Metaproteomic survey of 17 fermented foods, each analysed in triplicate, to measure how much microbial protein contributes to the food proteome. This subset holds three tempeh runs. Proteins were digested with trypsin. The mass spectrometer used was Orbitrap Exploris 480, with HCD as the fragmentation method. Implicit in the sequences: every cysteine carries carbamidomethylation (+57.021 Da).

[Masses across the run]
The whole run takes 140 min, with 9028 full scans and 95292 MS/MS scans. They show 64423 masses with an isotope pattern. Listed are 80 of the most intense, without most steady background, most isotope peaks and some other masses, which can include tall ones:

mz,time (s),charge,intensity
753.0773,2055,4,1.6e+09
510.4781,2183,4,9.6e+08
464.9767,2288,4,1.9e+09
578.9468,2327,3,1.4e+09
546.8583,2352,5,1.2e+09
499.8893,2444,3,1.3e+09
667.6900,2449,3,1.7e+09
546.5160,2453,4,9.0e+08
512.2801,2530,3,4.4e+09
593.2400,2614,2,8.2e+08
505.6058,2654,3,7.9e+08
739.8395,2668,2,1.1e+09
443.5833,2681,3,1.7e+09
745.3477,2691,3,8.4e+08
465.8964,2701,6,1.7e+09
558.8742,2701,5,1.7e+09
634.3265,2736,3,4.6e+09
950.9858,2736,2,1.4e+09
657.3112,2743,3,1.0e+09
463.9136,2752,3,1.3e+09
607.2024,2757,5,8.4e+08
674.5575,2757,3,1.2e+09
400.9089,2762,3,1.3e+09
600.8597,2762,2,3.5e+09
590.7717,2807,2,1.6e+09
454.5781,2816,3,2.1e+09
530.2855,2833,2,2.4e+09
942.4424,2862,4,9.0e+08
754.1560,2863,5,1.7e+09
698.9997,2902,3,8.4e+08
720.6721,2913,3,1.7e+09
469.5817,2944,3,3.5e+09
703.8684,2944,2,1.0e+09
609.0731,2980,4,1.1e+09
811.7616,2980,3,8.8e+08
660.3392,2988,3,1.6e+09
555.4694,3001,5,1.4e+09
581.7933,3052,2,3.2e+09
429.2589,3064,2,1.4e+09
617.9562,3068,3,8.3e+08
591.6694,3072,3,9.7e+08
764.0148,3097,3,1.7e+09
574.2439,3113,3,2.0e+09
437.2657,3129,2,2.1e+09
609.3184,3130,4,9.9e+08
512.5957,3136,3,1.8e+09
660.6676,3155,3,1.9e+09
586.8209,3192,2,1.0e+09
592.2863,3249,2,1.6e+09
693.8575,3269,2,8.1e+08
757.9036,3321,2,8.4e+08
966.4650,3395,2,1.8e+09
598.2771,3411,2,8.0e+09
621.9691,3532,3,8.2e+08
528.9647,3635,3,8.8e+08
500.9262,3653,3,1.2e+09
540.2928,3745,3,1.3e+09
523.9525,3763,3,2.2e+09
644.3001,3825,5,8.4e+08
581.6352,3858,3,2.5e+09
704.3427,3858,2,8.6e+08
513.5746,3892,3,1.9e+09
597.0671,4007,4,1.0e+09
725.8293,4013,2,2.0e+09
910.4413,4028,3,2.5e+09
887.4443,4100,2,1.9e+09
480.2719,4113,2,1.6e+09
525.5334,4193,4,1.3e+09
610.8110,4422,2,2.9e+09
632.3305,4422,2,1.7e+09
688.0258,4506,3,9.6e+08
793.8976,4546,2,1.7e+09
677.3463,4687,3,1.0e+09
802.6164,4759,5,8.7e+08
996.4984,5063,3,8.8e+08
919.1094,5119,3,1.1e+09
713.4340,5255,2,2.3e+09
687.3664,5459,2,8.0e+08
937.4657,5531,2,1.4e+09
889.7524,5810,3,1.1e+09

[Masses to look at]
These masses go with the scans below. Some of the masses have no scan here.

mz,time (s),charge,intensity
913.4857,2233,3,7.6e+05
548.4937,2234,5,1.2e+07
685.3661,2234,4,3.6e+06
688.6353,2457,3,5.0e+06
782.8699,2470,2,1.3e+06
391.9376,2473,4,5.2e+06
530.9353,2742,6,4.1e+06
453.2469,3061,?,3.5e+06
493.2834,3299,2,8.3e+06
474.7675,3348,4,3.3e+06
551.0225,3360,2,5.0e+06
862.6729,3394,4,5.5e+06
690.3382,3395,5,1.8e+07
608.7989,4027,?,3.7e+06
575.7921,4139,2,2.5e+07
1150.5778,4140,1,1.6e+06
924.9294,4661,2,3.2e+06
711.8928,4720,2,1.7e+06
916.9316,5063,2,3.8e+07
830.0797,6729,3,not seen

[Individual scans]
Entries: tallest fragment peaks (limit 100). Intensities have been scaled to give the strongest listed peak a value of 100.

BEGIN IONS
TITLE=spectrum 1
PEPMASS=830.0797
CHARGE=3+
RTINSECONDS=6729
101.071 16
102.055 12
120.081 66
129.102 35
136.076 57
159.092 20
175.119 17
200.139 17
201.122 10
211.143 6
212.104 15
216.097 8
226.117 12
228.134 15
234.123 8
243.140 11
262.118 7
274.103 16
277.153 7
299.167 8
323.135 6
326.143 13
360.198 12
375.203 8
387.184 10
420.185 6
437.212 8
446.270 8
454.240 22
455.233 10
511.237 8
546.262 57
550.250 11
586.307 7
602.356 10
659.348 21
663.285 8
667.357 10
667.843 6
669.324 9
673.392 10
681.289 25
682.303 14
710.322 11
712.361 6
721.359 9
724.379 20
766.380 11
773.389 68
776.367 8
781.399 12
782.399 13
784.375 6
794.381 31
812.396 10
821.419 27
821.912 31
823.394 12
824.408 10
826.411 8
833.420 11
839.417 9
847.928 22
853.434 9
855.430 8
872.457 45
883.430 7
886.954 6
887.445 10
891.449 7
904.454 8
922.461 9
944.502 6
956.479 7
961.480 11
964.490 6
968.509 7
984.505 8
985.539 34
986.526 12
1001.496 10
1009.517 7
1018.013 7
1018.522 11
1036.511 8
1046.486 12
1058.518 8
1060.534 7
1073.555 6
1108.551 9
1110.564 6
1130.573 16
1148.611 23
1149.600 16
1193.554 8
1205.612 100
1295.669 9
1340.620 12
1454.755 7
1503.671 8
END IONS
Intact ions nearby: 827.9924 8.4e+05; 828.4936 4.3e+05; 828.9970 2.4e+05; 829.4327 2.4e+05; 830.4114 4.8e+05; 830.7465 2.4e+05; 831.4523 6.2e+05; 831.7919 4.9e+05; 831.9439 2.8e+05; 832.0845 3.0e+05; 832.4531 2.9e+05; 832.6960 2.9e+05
Suggested sequence: TGDLYMIPSGSAFYLVNIGEGQR (prob. 0.99)
Assigned peaks: y1 175.119; y3 360.198; y5 546.262; y6 659.348; y7 773.389; y8 872.457; y9 985.539; y10 1148.611; y11 1295.669; y16++ 847.928; b3 274.103; b4 387.184; b5 550.250; b6 681.289; b7 794.381; b12 1193.554; b13 1340.620; b14 1503.671; y8-NH3 855.430; y9-NH3 968.509; y16-NH3++ 839.417; y18-NH3++ 961.480; b6-H2O 663.285; b7-H2O 776.367; a7 766.380; precursor-NH3+++ 824.408; internal NI-CO 200.139; internal IP 211.143; internal GSA 216.097; internal NI 228.134; internal LY 277.153; immonium Q 101.071; immonium E 102.055; immonium F 120.081; immonium Y 136.076

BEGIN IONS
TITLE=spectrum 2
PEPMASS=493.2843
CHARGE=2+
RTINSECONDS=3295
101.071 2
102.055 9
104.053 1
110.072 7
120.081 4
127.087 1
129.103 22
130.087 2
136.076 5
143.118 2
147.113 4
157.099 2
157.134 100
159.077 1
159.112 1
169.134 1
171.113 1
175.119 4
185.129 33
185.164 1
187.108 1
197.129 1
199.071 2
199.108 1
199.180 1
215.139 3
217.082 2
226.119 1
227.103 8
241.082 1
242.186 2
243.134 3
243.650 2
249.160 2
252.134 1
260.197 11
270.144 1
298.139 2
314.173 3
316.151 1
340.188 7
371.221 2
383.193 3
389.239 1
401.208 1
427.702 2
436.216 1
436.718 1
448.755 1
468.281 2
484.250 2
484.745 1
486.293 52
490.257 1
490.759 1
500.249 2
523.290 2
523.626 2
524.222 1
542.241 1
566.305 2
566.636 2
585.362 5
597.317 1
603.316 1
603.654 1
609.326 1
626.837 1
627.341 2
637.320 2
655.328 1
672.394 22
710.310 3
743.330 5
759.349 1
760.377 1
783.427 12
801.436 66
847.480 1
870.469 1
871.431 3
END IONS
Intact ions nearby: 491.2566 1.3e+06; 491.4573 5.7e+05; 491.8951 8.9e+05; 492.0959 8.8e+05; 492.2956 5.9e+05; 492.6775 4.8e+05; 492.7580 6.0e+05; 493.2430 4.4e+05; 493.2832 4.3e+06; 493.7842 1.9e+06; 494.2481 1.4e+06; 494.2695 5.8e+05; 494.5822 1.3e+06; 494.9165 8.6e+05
Suggested sequence: AIESVPELK (prob. 0.99)
Assigned peaks: y1 147.113; y2 260.197; y3 389.239; y4 486.293; y4++ 243.650; y5 585.362; y6 672.394; y7 801.436; b2 185.129; b3 314.173; b4 401.208; y1-H2O 129.103; y1-NH3 130.087; y2-H2O 242.186; y4-H2O 468.281; y7-H2O 783.427; y8-H2O++ 448.755; b4-H2O 383.193; a2 157.134; internal SV-CO 159.112; internal VP-CO 169.134; internal SV 187.108; internal VP 197.129; internal ES-H2O 199.071; internal PE-CO 199.108; internal IE-CO 215.139; internal ES 217.082; internal PE 227.103; internal IE 243.134; internal ESV-H2O 298.139; internal ESV 316.151; internal PEL 340.188; immonium E 102.055

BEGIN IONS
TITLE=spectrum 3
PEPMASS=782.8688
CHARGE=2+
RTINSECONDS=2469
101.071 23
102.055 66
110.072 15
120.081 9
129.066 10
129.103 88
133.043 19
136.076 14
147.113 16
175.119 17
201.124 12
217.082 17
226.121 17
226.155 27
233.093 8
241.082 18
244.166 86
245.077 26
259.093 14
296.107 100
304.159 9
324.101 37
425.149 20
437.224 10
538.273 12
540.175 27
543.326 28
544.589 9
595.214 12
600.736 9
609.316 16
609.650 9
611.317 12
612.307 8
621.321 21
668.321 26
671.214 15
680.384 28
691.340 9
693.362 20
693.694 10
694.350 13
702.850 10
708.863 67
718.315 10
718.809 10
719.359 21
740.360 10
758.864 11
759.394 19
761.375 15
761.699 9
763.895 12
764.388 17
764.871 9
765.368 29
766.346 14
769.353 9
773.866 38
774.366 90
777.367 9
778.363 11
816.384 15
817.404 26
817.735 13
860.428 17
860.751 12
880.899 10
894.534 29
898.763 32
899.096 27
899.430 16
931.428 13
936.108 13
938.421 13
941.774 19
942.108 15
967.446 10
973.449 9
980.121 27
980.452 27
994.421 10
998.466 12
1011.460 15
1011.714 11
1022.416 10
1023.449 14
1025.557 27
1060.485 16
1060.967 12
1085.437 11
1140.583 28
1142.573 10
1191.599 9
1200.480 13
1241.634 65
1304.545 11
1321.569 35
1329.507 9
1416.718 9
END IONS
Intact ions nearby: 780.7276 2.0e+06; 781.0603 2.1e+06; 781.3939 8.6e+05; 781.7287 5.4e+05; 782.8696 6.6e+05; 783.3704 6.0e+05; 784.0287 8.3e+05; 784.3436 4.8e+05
Suggested sequence: CYTDMITHGNKPK (prob. 0.99)
Assigned peaks: y1 147.113; y2 244.166; y5 543.326; y6 680.384; y9 1025.557; y10 1140.583; y11 1241.634; y11++ 621.321; y12++ 702.850; b2 324.101; b3 425.149; b4 540.175; b5 671.214; b8 1022.416; b11 1321.569; y1-H2O 129.103; y2-H2O 226.155; y11-H2O++ 612.307; b11-NH3 1304.545; a1 133.043; a2 296.107; precursor-H2O++ 773.866; internal HGNK 437.224; immonium H 110.072; immonium Y 136.076

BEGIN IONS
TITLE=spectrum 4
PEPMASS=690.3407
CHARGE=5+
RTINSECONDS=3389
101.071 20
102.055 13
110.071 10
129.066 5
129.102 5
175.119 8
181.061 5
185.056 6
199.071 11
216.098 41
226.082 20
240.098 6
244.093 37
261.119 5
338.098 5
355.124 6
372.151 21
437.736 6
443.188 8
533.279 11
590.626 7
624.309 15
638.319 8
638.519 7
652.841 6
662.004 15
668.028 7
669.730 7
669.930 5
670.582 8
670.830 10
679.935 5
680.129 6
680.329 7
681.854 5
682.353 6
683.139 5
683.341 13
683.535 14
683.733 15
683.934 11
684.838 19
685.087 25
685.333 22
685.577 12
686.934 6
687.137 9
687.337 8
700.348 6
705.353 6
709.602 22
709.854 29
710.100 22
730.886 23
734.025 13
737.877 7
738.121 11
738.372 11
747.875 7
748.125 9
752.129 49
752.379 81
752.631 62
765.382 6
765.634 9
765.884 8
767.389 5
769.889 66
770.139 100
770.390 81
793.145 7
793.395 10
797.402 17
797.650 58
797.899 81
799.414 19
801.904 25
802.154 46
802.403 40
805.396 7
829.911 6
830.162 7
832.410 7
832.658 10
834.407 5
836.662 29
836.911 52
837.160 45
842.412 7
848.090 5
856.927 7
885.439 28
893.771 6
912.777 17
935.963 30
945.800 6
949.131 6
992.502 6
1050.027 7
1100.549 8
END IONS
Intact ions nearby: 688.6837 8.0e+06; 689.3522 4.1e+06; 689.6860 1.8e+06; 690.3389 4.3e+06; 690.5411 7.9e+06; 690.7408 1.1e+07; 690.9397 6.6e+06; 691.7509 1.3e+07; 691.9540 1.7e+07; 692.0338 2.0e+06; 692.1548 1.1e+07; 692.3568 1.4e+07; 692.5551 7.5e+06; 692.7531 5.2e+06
Suggested sequence: NEQAGLVGHQDVTDITGDHGVTVTETTFHGRR (prob. 0.99)
Assigned peaks: y1 175.119; y7++ 437.736; y11++ 652.841; y13++ 730.886; y14++ 799.414; y14+++ 533.279; y15++ 856.927; y16++ 885.439; y16+++ 590.626; y17++ 935.963; y17+++ 624.309; y18++ 992.502; y18+++ 662.004; y19++ 1050.027; y19+++ 700.348; y20++ 1100.549; y20+++ 734.025; y22+++ 805.396; y23+++ 848.090; y24+++ 893.771; y25+++ 912.777; y26+++ 945.800; b2 244.093; b3 372.151; b4 443.188; b2-H2O 226.082; b3-NH3 355.124; a2 216.098; precursor-NH3^5 686.934; immonium Q 101.071; immonium E 102.055; immonium H 110.071; precursor-NH3^5 M+1 687.137; precursor-NH3^5 M+2 687.337

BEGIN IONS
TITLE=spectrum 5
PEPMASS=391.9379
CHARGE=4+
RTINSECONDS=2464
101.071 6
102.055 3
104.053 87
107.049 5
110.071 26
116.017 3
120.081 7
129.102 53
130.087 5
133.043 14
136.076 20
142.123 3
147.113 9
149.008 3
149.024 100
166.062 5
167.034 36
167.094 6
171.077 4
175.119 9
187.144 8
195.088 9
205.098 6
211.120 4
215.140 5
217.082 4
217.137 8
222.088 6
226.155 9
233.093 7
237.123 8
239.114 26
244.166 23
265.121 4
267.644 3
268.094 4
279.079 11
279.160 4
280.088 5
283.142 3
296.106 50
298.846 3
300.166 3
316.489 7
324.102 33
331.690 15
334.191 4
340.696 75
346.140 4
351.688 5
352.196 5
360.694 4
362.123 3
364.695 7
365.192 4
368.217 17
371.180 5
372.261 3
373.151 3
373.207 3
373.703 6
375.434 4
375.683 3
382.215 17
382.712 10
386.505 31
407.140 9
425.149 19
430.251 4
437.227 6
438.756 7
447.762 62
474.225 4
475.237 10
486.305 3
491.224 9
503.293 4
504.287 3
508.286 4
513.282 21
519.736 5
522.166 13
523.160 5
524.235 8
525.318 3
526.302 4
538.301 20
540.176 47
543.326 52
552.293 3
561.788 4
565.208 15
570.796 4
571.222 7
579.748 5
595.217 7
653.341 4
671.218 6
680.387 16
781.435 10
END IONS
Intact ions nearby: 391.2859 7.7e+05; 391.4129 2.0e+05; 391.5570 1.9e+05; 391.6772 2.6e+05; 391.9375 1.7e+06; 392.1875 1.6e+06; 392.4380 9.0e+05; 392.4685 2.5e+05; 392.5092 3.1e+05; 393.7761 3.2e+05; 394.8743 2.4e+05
Same neutral mass as scan 3, at another charge and at about the same time. Recurring here: that scan's b2, b3, b4, b5, y1, y2, y5 and y6.
Suggested sequence: CYTDMITHGNKPK (prob. 0.99)
Assigned peaks: y1 147.113; y2 244.166; y3 372.261; y4 486.305; y5 543.326; y6 680.387; y6++ 340.696; y7 781.435; y8++ 447.762; y8+++ 298.846; y9++ 513.282; y10++ 570.796; b2 324.102; b3 425.149; b4 540.176; b5 671.218; y1-H2O 129.102; y1-NH3 130.087; y2-H2O 226.155; y5-NH3 526.302; y7-H2O++ 382.215; y8-H2O++ 438.756; y10-H2O++ 561.788; b3-H2O 407.140; b4-H2O 522.166; a1 133.043; a2 296.106; internal HG-CO 167.094; internal IT-CO 187.144; internal HG 195.088; internal TH-CO 211.120; internal IT 215.140; internal TD 217.082; internal YT-CO 237.123; internal TH 239.114; internal YT 265.121; internal GNK 300.166; internal ITH-H2O 334.191; internal ITH 352.196; internal HGNK 437.227; immonium M 104.053; immonium H 110.071; immonium Y 136.076

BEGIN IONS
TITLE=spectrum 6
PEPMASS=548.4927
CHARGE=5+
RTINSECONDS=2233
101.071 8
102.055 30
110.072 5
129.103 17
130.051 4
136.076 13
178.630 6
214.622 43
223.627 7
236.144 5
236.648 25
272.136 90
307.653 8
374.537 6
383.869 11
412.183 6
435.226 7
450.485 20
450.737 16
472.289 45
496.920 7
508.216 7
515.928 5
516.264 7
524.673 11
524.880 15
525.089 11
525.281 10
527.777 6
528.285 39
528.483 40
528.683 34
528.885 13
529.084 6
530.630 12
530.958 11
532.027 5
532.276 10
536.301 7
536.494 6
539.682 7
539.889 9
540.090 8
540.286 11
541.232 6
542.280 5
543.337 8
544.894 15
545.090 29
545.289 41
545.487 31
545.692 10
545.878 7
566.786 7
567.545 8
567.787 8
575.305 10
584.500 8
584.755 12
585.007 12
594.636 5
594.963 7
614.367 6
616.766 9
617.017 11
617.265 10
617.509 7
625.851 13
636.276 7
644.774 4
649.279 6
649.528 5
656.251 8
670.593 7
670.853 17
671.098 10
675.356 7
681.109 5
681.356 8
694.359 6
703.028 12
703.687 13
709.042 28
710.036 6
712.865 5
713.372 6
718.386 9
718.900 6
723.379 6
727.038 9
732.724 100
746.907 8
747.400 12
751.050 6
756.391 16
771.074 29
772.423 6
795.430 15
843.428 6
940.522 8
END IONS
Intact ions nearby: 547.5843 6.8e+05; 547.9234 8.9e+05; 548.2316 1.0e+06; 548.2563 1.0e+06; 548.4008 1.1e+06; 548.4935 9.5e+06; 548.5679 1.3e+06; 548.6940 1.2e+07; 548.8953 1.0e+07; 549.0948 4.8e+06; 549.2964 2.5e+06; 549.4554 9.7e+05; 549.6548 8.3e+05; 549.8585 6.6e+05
Suggested sequence: RRDDAPRPGQPGGQGPRPAGTAAPVRT (prob. 0.99)
Assigned peaks: y4 472.289; y4++ 236.648; y6 614.367; y8 772.423; y10 940.522; y13++ 625.851; y15++ 718.386; y16++ 746.907; y17++ 795.430; y17+++ 530.630; y23+++ 732.724; y24+++ 771.074; b3++ 214.622; b4++ 272.136; b5++ 307.653; b10++ 575.305; b10+++ 383.869; b12+++ 435.226; b14+++ 496.920; b15+++ 515.928; b20+++ 675.356; b21+++ 709.042; b23+++ 756.391; y1-H2O 102.055; b10-NH3++ 566.786; precursor-H2O^5 544.894; precursor-NH3^5 545.090; immonium Q 101.071; b15+++ M+1 516.264; precursor-NH3^5 M+1 545.289; precursor-NH3^5 M+2 545.487; precursor-NH3^5 M+3 545.692

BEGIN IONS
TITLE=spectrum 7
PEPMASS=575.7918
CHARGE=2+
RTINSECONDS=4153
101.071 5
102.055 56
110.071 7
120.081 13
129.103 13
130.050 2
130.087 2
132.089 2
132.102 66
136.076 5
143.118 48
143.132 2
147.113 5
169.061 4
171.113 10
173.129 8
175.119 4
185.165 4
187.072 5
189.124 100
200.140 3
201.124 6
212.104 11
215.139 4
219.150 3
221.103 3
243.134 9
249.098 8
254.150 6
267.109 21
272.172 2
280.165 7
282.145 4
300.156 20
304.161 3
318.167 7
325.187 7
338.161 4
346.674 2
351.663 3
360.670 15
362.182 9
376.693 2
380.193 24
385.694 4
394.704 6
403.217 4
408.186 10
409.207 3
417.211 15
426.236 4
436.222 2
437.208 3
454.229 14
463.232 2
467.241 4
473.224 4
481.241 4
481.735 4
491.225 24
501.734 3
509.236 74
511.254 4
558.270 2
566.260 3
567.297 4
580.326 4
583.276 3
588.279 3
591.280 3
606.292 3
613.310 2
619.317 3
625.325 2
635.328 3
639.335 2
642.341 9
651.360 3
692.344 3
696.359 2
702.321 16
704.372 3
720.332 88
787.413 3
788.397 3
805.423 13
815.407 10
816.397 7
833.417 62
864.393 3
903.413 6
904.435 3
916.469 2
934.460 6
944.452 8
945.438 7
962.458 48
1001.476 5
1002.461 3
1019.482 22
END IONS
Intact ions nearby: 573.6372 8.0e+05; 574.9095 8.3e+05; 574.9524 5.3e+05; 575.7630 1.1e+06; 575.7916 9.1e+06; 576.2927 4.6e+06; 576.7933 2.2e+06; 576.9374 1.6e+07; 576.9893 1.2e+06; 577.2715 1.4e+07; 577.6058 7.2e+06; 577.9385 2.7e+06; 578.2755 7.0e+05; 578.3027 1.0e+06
Suggested sequence: EHLEPNLEGL (prob. 0.99)
Assigned peaks: y1 132.102; y2 189.124; y3 318.167; y6 642.341; b2 267.109; b3 380.193; b4 509.236; b5 606.292; b6 720.332; b6++ 360.670; b7 833.417; b7++ 417.211; b8 962.458; b8++ 481.735; b9 1019.482; y2-H2O 171.113; y3-H2O 300.156; y6-NH3 625.325; b2-H2O 249.098; b3-H2O 362.182; b4-H2O 491.225; b5-H2O 588.279; b6-H2O 702.321; b6-H2O++ 351.663; b7-H2O 815.407; b7-NH3 816.397; b8-H2O 944.452; b8-NH3 945.438; b8-NH3++ 473.224; b9-H2O 1001.476; b9-NH3 1002.461; b9-NH3++ 501.734; a1 102.055; a4 481.241; a7 805.423; a8 934.460; internal EG-H2O 169.061; internal EG 187.072; internal PN 212.104; internal LE-CO 215.139; internal LE 243.134; internal PNL 325.187; internal LEPN 454.229; internal PNLEG 511.254; immonium H 110.071

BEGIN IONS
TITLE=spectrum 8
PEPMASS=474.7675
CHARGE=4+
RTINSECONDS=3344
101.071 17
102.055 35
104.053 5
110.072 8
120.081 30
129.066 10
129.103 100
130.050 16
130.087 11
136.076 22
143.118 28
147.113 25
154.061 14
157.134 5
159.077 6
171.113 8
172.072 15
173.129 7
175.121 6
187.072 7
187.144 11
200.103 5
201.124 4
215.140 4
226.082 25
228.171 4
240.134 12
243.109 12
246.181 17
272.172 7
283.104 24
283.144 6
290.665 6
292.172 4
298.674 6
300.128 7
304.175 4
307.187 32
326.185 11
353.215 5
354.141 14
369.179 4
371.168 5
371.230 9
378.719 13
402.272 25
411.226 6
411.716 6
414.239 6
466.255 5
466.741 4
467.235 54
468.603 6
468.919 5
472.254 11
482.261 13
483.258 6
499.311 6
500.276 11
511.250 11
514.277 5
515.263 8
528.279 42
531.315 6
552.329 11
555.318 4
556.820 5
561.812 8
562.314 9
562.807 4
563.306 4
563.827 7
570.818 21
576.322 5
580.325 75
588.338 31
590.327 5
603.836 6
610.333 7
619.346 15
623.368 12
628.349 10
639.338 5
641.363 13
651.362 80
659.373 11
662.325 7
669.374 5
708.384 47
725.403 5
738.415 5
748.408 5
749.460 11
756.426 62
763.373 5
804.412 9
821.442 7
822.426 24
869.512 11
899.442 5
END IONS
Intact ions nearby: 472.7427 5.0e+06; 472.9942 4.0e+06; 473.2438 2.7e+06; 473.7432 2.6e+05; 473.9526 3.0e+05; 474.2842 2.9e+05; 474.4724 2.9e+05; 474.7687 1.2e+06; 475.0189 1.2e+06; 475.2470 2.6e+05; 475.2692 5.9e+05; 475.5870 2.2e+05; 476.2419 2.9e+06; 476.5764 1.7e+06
Suggested sequence: GLKDNIEEKLPAGEGVVK (prob. 0.99)
Assigned peaks: y1 147.113; y2 246.181; y3++ 173.129; y4 402.272; y5 531.315; y6 588.338; y7 659.373; y8 756.426; y8++ 378.719; y9 869.512; y10++ 499.311; y11++ 563.827; y12++ 628.349; b2 171.113; b4 414.239; b5 528.279; b6 641.363; b8 899.442; b9++ 514.277; b10++ 570.818; b11++ 619.346; y1-H2O 129.103; y1-NH3 130.087; y2-H2O 228.171; y8-H2O 738.415; y11-NH3++ 555.318; b5-NH3 511.250; b10-H2O++ 561.812; b11-H2O++ 610.333; a2 143.118; internal EKL 371.230; internal IEEK 500.276; immonium E 102.055; b10-H2O++ M+1 562.314

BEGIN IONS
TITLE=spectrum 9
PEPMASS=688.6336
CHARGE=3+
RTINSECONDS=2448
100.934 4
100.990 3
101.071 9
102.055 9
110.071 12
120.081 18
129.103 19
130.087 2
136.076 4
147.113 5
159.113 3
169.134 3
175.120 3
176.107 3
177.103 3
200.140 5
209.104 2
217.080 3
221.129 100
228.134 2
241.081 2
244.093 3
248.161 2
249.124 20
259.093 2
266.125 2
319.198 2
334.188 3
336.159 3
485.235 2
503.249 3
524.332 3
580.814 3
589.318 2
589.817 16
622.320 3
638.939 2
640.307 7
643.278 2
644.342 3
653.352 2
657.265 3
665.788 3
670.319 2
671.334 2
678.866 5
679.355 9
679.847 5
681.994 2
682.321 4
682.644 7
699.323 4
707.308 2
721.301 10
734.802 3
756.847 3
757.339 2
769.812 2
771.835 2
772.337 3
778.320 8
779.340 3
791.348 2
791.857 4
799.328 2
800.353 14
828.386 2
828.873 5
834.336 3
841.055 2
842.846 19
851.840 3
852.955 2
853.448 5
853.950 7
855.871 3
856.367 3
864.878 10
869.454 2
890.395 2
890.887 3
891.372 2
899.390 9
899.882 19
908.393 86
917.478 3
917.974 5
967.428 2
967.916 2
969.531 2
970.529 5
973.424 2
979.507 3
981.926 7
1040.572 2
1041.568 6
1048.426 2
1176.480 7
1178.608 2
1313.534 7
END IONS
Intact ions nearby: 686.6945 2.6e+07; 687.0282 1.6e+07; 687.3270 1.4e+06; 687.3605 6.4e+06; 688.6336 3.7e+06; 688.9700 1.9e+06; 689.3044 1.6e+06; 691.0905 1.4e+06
Suggested sequence: TFSESDENRETQHQNEL (prob. 0.99)
Assigned peaks: y4 503.249; y5 640.307; y11++ 699.323; y12++ 756.847; y13++ 800.353; y14++ 864.878; y15++ 908.393; y16++ 981.926; b2 249.124; b3 336.159; y4-H2O 485.235; y13-H2O++ 791.348; y14-H2O++ 855.871; y14-NH3++ 856.367; y15-H2O++ 899.390; y15-NH3++ 899.882; y16-NH3++ 973.424; b9-H2O 1048.426; b13-H2O++ 772.337; a2 221.129; internal SE 217.080; internal EN 244.093; internal QH 266.125; immonium Q 101.071; immonium E 102.055; immonium H 110.071; immonium F 120.081

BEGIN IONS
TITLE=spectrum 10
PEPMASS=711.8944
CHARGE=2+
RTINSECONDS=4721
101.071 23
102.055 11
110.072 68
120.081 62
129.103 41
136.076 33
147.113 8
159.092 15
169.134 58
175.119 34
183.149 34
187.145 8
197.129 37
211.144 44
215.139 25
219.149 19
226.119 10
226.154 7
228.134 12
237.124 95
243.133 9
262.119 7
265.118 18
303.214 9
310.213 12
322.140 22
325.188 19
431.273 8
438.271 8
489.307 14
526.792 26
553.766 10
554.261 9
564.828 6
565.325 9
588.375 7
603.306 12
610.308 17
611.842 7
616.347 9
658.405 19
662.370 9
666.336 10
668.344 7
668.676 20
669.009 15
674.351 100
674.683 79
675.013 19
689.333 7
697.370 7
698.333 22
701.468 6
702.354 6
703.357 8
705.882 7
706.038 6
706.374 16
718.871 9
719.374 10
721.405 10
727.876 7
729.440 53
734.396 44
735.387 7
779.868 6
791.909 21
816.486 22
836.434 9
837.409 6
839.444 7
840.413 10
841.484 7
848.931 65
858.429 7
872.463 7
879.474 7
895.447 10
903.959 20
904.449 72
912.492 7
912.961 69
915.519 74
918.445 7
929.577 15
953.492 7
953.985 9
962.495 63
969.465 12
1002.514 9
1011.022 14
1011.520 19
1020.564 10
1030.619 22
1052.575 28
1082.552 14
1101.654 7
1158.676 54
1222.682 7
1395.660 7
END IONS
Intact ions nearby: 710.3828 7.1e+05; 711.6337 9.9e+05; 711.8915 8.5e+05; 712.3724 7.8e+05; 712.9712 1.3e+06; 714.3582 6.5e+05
Suggested sequence: TYGATLDLVTLQK (prob. 0.99)
Assigned peaks: y1 147.113; y4 489.307; y5 588.375; y6 701.468; y7 816.486; y8 929.577; y9 1030.619; y10 1101.654; y11 1158.676; b2 265.118; b3 322.140; y1-H2O 129.103; a2 237.124; immonium Q 101.071; immonium Y 136.076

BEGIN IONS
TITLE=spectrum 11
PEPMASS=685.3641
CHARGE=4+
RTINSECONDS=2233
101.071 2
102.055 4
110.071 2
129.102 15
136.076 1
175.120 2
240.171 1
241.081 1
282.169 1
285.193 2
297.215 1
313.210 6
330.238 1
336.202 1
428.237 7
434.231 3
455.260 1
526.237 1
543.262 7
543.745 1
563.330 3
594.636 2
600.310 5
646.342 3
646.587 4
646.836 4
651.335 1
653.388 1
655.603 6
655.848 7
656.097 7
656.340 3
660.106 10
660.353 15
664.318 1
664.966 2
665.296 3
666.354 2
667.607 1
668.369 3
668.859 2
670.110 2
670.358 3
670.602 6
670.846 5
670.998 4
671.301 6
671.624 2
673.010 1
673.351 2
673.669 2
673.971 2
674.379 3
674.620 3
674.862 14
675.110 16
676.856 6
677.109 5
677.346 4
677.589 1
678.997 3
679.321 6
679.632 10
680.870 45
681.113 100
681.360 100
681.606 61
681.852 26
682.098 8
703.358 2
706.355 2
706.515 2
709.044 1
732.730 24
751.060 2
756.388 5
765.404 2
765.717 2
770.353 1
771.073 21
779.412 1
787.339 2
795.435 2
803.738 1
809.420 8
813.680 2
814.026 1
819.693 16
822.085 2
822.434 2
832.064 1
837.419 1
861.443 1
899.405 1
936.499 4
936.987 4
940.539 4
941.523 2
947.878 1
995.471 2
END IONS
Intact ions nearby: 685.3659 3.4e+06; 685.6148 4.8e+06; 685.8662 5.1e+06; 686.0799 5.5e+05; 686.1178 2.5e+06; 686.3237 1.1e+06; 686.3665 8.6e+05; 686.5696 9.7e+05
Same neutral mass as scan 6, in a different charge state and at about the same time. The peaks in common include that scan's b23+++, y17++, y23+++ and y24+++.
Suggested sequence: RRDDAPRPGQPGGQGPRPAGTAAPVRT (prob. 0.90)
Assigned peaks: y17++ 795.435; y20++ 936.499; y23+++ 732.730; y24+++ 771.073; y25+++ 809.420; y26+++ 861.443; y26++++ 646.342; b2 313.210; b3 428.237; b4 543.262; b7++ 434.231; b17+++ 600.310; b19+++ 656.340; b23+++ 756.388; y1-H2O 102.055; y4-NH3 455.260; b4-NH3 526.237; precursor-NH3++++ 681.113; immonium Q 101.071; y26++++ M+1 646.587; y26++++ M+2 646.836; precursor-NH3++++ M+1 681.360; precursor-NH3++++ M+2 681.606; precursor-NH3++++ M+3 681.852

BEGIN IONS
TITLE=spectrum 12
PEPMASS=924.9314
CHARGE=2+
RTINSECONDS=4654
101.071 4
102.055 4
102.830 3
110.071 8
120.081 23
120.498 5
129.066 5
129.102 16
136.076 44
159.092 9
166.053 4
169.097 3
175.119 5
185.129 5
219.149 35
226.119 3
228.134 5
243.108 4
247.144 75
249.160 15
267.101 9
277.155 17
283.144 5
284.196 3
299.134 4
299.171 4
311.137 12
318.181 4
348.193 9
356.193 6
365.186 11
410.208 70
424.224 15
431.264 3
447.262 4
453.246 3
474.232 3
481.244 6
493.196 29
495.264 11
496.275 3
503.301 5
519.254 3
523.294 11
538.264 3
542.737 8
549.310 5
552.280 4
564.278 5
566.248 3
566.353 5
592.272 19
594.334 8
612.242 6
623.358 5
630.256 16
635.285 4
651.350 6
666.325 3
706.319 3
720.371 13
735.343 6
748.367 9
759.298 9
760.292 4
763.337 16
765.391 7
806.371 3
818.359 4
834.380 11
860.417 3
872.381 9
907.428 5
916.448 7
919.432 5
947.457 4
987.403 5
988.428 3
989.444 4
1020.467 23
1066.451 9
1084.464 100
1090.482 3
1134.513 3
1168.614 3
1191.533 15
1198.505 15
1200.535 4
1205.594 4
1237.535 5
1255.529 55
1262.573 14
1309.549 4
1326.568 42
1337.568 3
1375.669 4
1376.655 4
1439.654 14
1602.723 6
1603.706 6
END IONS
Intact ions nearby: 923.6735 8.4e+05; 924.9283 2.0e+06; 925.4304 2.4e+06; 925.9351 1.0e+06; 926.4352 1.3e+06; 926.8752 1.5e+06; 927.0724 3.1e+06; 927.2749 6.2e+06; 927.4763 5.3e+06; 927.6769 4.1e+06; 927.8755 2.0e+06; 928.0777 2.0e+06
Suggested sequence: VFYLAGNPDIEHPETM[Oxidation] (prob. 0.99)
Assigned peaks: y1 166.053; y2 267.101; y4 493.196; y5 630.256; y6 759.298; y7 872.381; y8 987.403; y9 1084.464; y9++ 542.737; y10 1198.505; y11 1255.529; y12 1326.568; y13 1439.654; y14 1602.723; b2 247.144; b3 410.208; b4 523.294; b5 594.334; b6 651.350; b7 765.391; y5-H2O 612.242; y9-CH4SO 1020.467; y9-H2O 1066.451; y10-CH4SO 1134.513; y11-CH4SO 1191.533; y12-CH4SO 1262.573; y12-NH3 1309.549; b7-NH3 748.367; a2 219.149; a6 623.358; internal AG-CO 101.071; internal AG 129.066; internal LA 185.129; internal AGN 243.108; internal YL-CO 249.160; internal YL 277.155; internal FY-CO 283.144; internal FY 311.137; internal YLA 348.193; internal LAGN 356.193; internal FYL 424.224; internal FYLA 495.264; internal PDIEH 592.272; immonium E 102.055; immonium H 110.071; immonium F 120.081; immonium Y 136.076

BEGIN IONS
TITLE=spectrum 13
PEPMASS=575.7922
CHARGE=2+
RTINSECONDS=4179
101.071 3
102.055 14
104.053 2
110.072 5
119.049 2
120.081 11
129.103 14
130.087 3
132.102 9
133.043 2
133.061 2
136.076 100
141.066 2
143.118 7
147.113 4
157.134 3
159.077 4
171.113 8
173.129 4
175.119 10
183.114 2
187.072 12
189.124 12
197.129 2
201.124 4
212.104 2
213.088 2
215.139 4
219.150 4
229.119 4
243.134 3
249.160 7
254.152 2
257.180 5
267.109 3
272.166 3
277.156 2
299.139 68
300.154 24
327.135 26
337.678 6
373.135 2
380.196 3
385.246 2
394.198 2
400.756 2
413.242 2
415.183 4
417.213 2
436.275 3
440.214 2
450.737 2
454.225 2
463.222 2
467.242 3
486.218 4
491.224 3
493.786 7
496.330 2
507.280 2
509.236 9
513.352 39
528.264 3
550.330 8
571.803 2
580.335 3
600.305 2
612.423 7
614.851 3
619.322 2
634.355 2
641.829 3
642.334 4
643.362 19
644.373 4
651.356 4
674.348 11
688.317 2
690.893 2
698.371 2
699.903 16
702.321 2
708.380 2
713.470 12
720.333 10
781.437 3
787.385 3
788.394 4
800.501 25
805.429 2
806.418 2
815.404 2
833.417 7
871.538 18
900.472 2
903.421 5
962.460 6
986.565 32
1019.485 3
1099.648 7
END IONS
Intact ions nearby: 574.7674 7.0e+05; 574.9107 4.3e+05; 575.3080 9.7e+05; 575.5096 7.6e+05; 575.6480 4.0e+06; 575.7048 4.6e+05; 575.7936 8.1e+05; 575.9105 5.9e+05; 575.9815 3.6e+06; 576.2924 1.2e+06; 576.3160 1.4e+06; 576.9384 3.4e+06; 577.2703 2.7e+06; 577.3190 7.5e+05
The same precursor as scan 7 and at about the same time. Recurring here: scan 7's b4, b6, b7, b7++, b8, b9, y1 and y2.
Suggested sequence: EHLEPNLEGL (prob. 0.99)
Assigned peaks: y1 132.102; y2 189.124; b2 267.109; b3 380.196; b4 509.236; b6 720.333; b7 833.417; b7++ 417.213; b8 962.460; b9 1019.485; y2-H2O 171.113; y3-H2O 300.154; y4-H2O 413.242; y5-NH3 528.264; b4-H2O 491.224; b6-H2O 702.321; b7-H2O 815.404; a1 102.055; immonium H 110.072

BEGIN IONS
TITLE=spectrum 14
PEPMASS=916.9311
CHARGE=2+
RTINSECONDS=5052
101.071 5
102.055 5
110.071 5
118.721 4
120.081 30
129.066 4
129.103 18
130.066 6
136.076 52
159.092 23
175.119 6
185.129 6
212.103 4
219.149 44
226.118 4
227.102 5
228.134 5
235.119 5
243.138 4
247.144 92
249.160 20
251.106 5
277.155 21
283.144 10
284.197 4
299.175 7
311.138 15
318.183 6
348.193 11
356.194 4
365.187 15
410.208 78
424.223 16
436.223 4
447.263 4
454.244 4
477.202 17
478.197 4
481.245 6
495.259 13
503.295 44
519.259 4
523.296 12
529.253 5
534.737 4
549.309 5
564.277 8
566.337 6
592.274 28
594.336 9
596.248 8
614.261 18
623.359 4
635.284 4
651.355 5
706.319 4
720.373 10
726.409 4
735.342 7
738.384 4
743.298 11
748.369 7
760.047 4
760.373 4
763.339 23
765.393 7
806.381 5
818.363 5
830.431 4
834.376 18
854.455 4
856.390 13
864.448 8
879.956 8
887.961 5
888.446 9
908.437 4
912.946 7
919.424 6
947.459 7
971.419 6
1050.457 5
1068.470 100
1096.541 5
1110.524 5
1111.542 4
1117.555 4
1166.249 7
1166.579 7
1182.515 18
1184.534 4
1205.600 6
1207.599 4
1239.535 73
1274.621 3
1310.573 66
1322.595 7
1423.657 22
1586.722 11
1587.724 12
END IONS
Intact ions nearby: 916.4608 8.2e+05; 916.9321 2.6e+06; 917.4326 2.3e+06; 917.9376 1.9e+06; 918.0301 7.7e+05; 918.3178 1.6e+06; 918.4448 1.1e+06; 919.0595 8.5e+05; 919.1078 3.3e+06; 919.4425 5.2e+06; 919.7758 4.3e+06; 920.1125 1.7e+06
Against scan 12, this peptide measures about 16.00 Da lighter. Recurring here: that scan's b2, b3, b4, b5, b6 and b7. Moved by the same mass: scan 12's y2 to 251.106, y4 to 477.202, y5 to 614.261, y6 to 743.298, y7 to 856.390.
Suggested sequence: VFYLAGNPDIEHPETM (prob. 0.99)
Assigned peaks: y2 251.106; y4 477.202; y5 614.261; y6 743.298; y7 856.390; y8 971.419; y9 1068.470; y9++ 534.737; y10 1182.515; y11 1239.535; y12 1310.573; y13 1423.657; y14 1586.722; b2 247.144; b3 410.208; b4 523.296; b5 594.336; b6 651.355; b7 765.393; y5-H2O 596.248; y9-H2O 1050.457; b7-NH3 748.369; a2 219.149; a5 566.337; a6 623.359; internal AG-CO 101.071; internal AG 129.066; internal LA 185.129; internal NP 212.103; internal PE 227.102; internal HP 235.119; internal YL-CO 249.160; internal YL 277.155; internal FY-CO 283.144; internal FY 311.138; internal YLA 348.193; internal LAGN 356.194; internal FYL 424.223; internal FYLA 495.259; internal PDIEH 592.274; immonium E 102.055; immonium H 110.071; immonium F 120.081; immonium Y 136.076; y14 M+1 1587.724

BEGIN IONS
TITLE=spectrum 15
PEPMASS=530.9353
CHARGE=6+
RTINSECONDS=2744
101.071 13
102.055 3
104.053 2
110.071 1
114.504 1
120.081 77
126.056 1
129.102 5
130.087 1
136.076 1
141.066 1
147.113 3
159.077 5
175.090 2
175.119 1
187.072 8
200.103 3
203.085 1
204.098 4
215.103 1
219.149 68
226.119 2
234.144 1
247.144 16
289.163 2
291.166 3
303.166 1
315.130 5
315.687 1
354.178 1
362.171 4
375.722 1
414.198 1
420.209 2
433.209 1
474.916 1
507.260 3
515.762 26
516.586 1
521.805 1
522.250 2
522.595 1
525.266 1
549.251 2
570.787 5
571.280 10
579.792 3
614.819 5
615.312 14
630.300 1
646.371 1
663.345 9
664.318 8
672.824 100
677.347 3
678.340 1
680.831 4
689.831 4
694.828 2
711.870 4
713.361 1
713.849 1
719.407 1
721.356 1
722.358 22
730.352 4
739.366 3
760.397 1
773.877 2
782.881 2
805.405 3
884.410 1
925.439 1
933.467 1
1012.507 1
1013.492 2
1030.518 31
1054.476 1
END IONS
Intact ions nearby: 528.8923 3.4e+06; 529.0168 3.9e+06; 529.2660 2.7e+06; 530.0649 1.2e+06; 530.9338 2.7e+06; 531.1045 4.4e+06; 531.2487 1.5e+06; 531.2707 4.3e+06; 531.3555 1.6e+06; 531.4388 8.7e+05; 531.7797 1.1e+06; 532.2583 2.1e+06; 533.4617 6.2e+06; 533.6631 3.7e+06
Suggested sequence: GEQAPRPAHEFGTVSPPPPPSSTHSIDTKR (prob. 0.90)
Assigned peaks: y1 175.119; y6 719.407; y11++ 614.819; y12++ 663.345; y13++ 711.870; y13+++ 474.916; y14++ 760.397; b2 187.072; b3 315.130; b13++ 689.831; b14++ 739.366; b15++ 782.881; b15+++ 522.250; b12-H2O++ 630.300; b14-H2O++ 730.352; b15-H2O++ 773.877; a2 159.077; immonium Q 101.071; immonium E 102.055; immonium H 110.071; immonium F 120.081

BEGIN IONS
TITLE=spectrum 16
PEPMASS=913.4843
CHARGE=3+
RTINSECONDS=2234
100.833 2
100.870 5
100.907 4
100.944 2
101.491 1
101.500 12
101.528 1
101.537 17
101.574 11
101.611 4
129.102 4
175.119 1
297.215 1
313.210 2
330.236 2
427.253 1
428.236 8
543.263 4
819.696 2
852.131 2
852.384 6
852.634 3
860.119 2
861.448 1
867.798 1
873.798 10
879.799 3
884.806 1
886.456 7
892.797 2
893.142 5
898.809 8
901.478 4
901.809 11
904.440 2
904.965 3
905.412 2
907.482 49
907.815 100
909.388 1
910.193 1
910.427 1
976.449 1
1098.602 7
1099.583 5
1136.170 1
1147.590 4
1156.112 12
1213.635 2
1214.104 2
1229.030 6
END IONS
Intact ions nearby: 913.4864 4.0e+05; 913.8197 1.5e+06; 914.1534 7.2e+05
The same neutral mass as scan 11, at another charge and at about the same time. Shared peaks include scan 11's b2, b3, b4 and y26+++.
Suggested sequence: RRDDAPRPGQPGGQGPRPAGTAAPVRT (prob. 0.60)
Assigned peaks: y23++ 1098.602; y24++ 1156.112; y25++ 1213.635; y26+++ 861.448; b2 313.210; b3 428.236; b4 543.263; y24-NH3++ 1147.590; precursor-H2O+++ 907.482; precursor-NH3+++ 907.815

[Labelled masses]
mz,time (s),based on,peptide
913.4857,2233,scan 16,RRDDAPRPGQPGGQGPRPAGTAAPVRT (uncertain)
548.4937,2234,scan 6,RRDDAPRPGQPGGQGPRPAGTAAPVRT
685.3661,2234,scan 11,RRDDAPRPGQPGGQGPRPAGTAAPVRT
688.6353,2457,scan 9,TFSESDENRETQHQNEL
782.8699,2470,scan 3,CYTDMITHGNKPK
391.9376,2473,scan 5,CYTDMITHGNKPK
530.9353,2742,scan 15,GEQAPRPAHEFGTVSPPPPPSSTHSIDTKR
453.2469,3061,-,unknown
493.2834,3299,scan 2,AIESVPELK
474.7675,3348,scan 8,GLKDNIEEKLPAGEGVVK
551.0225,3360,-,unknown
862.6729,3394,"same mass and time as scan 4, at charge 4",NEQAGLVGHQDVTDITGDHGVTVTETTFHGRR
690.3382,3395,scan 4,NEQAGLVGHQDVTDITGDHGVTVTETTFHGRR
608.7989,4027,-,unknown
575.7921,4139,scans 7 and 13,EHLEPNLEGL
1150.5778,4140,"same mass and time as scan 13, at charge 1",EHLEPNLEGL
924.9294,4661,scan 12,VFYLAGNPDIEHPETM[Oxidation]
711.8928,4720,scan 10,TYGATLDLVTLQK
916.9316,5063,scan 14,VFYLAGNPDIEHPETM
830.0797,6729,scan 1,TGDLYMIPSGSAFYLVNIGEGQR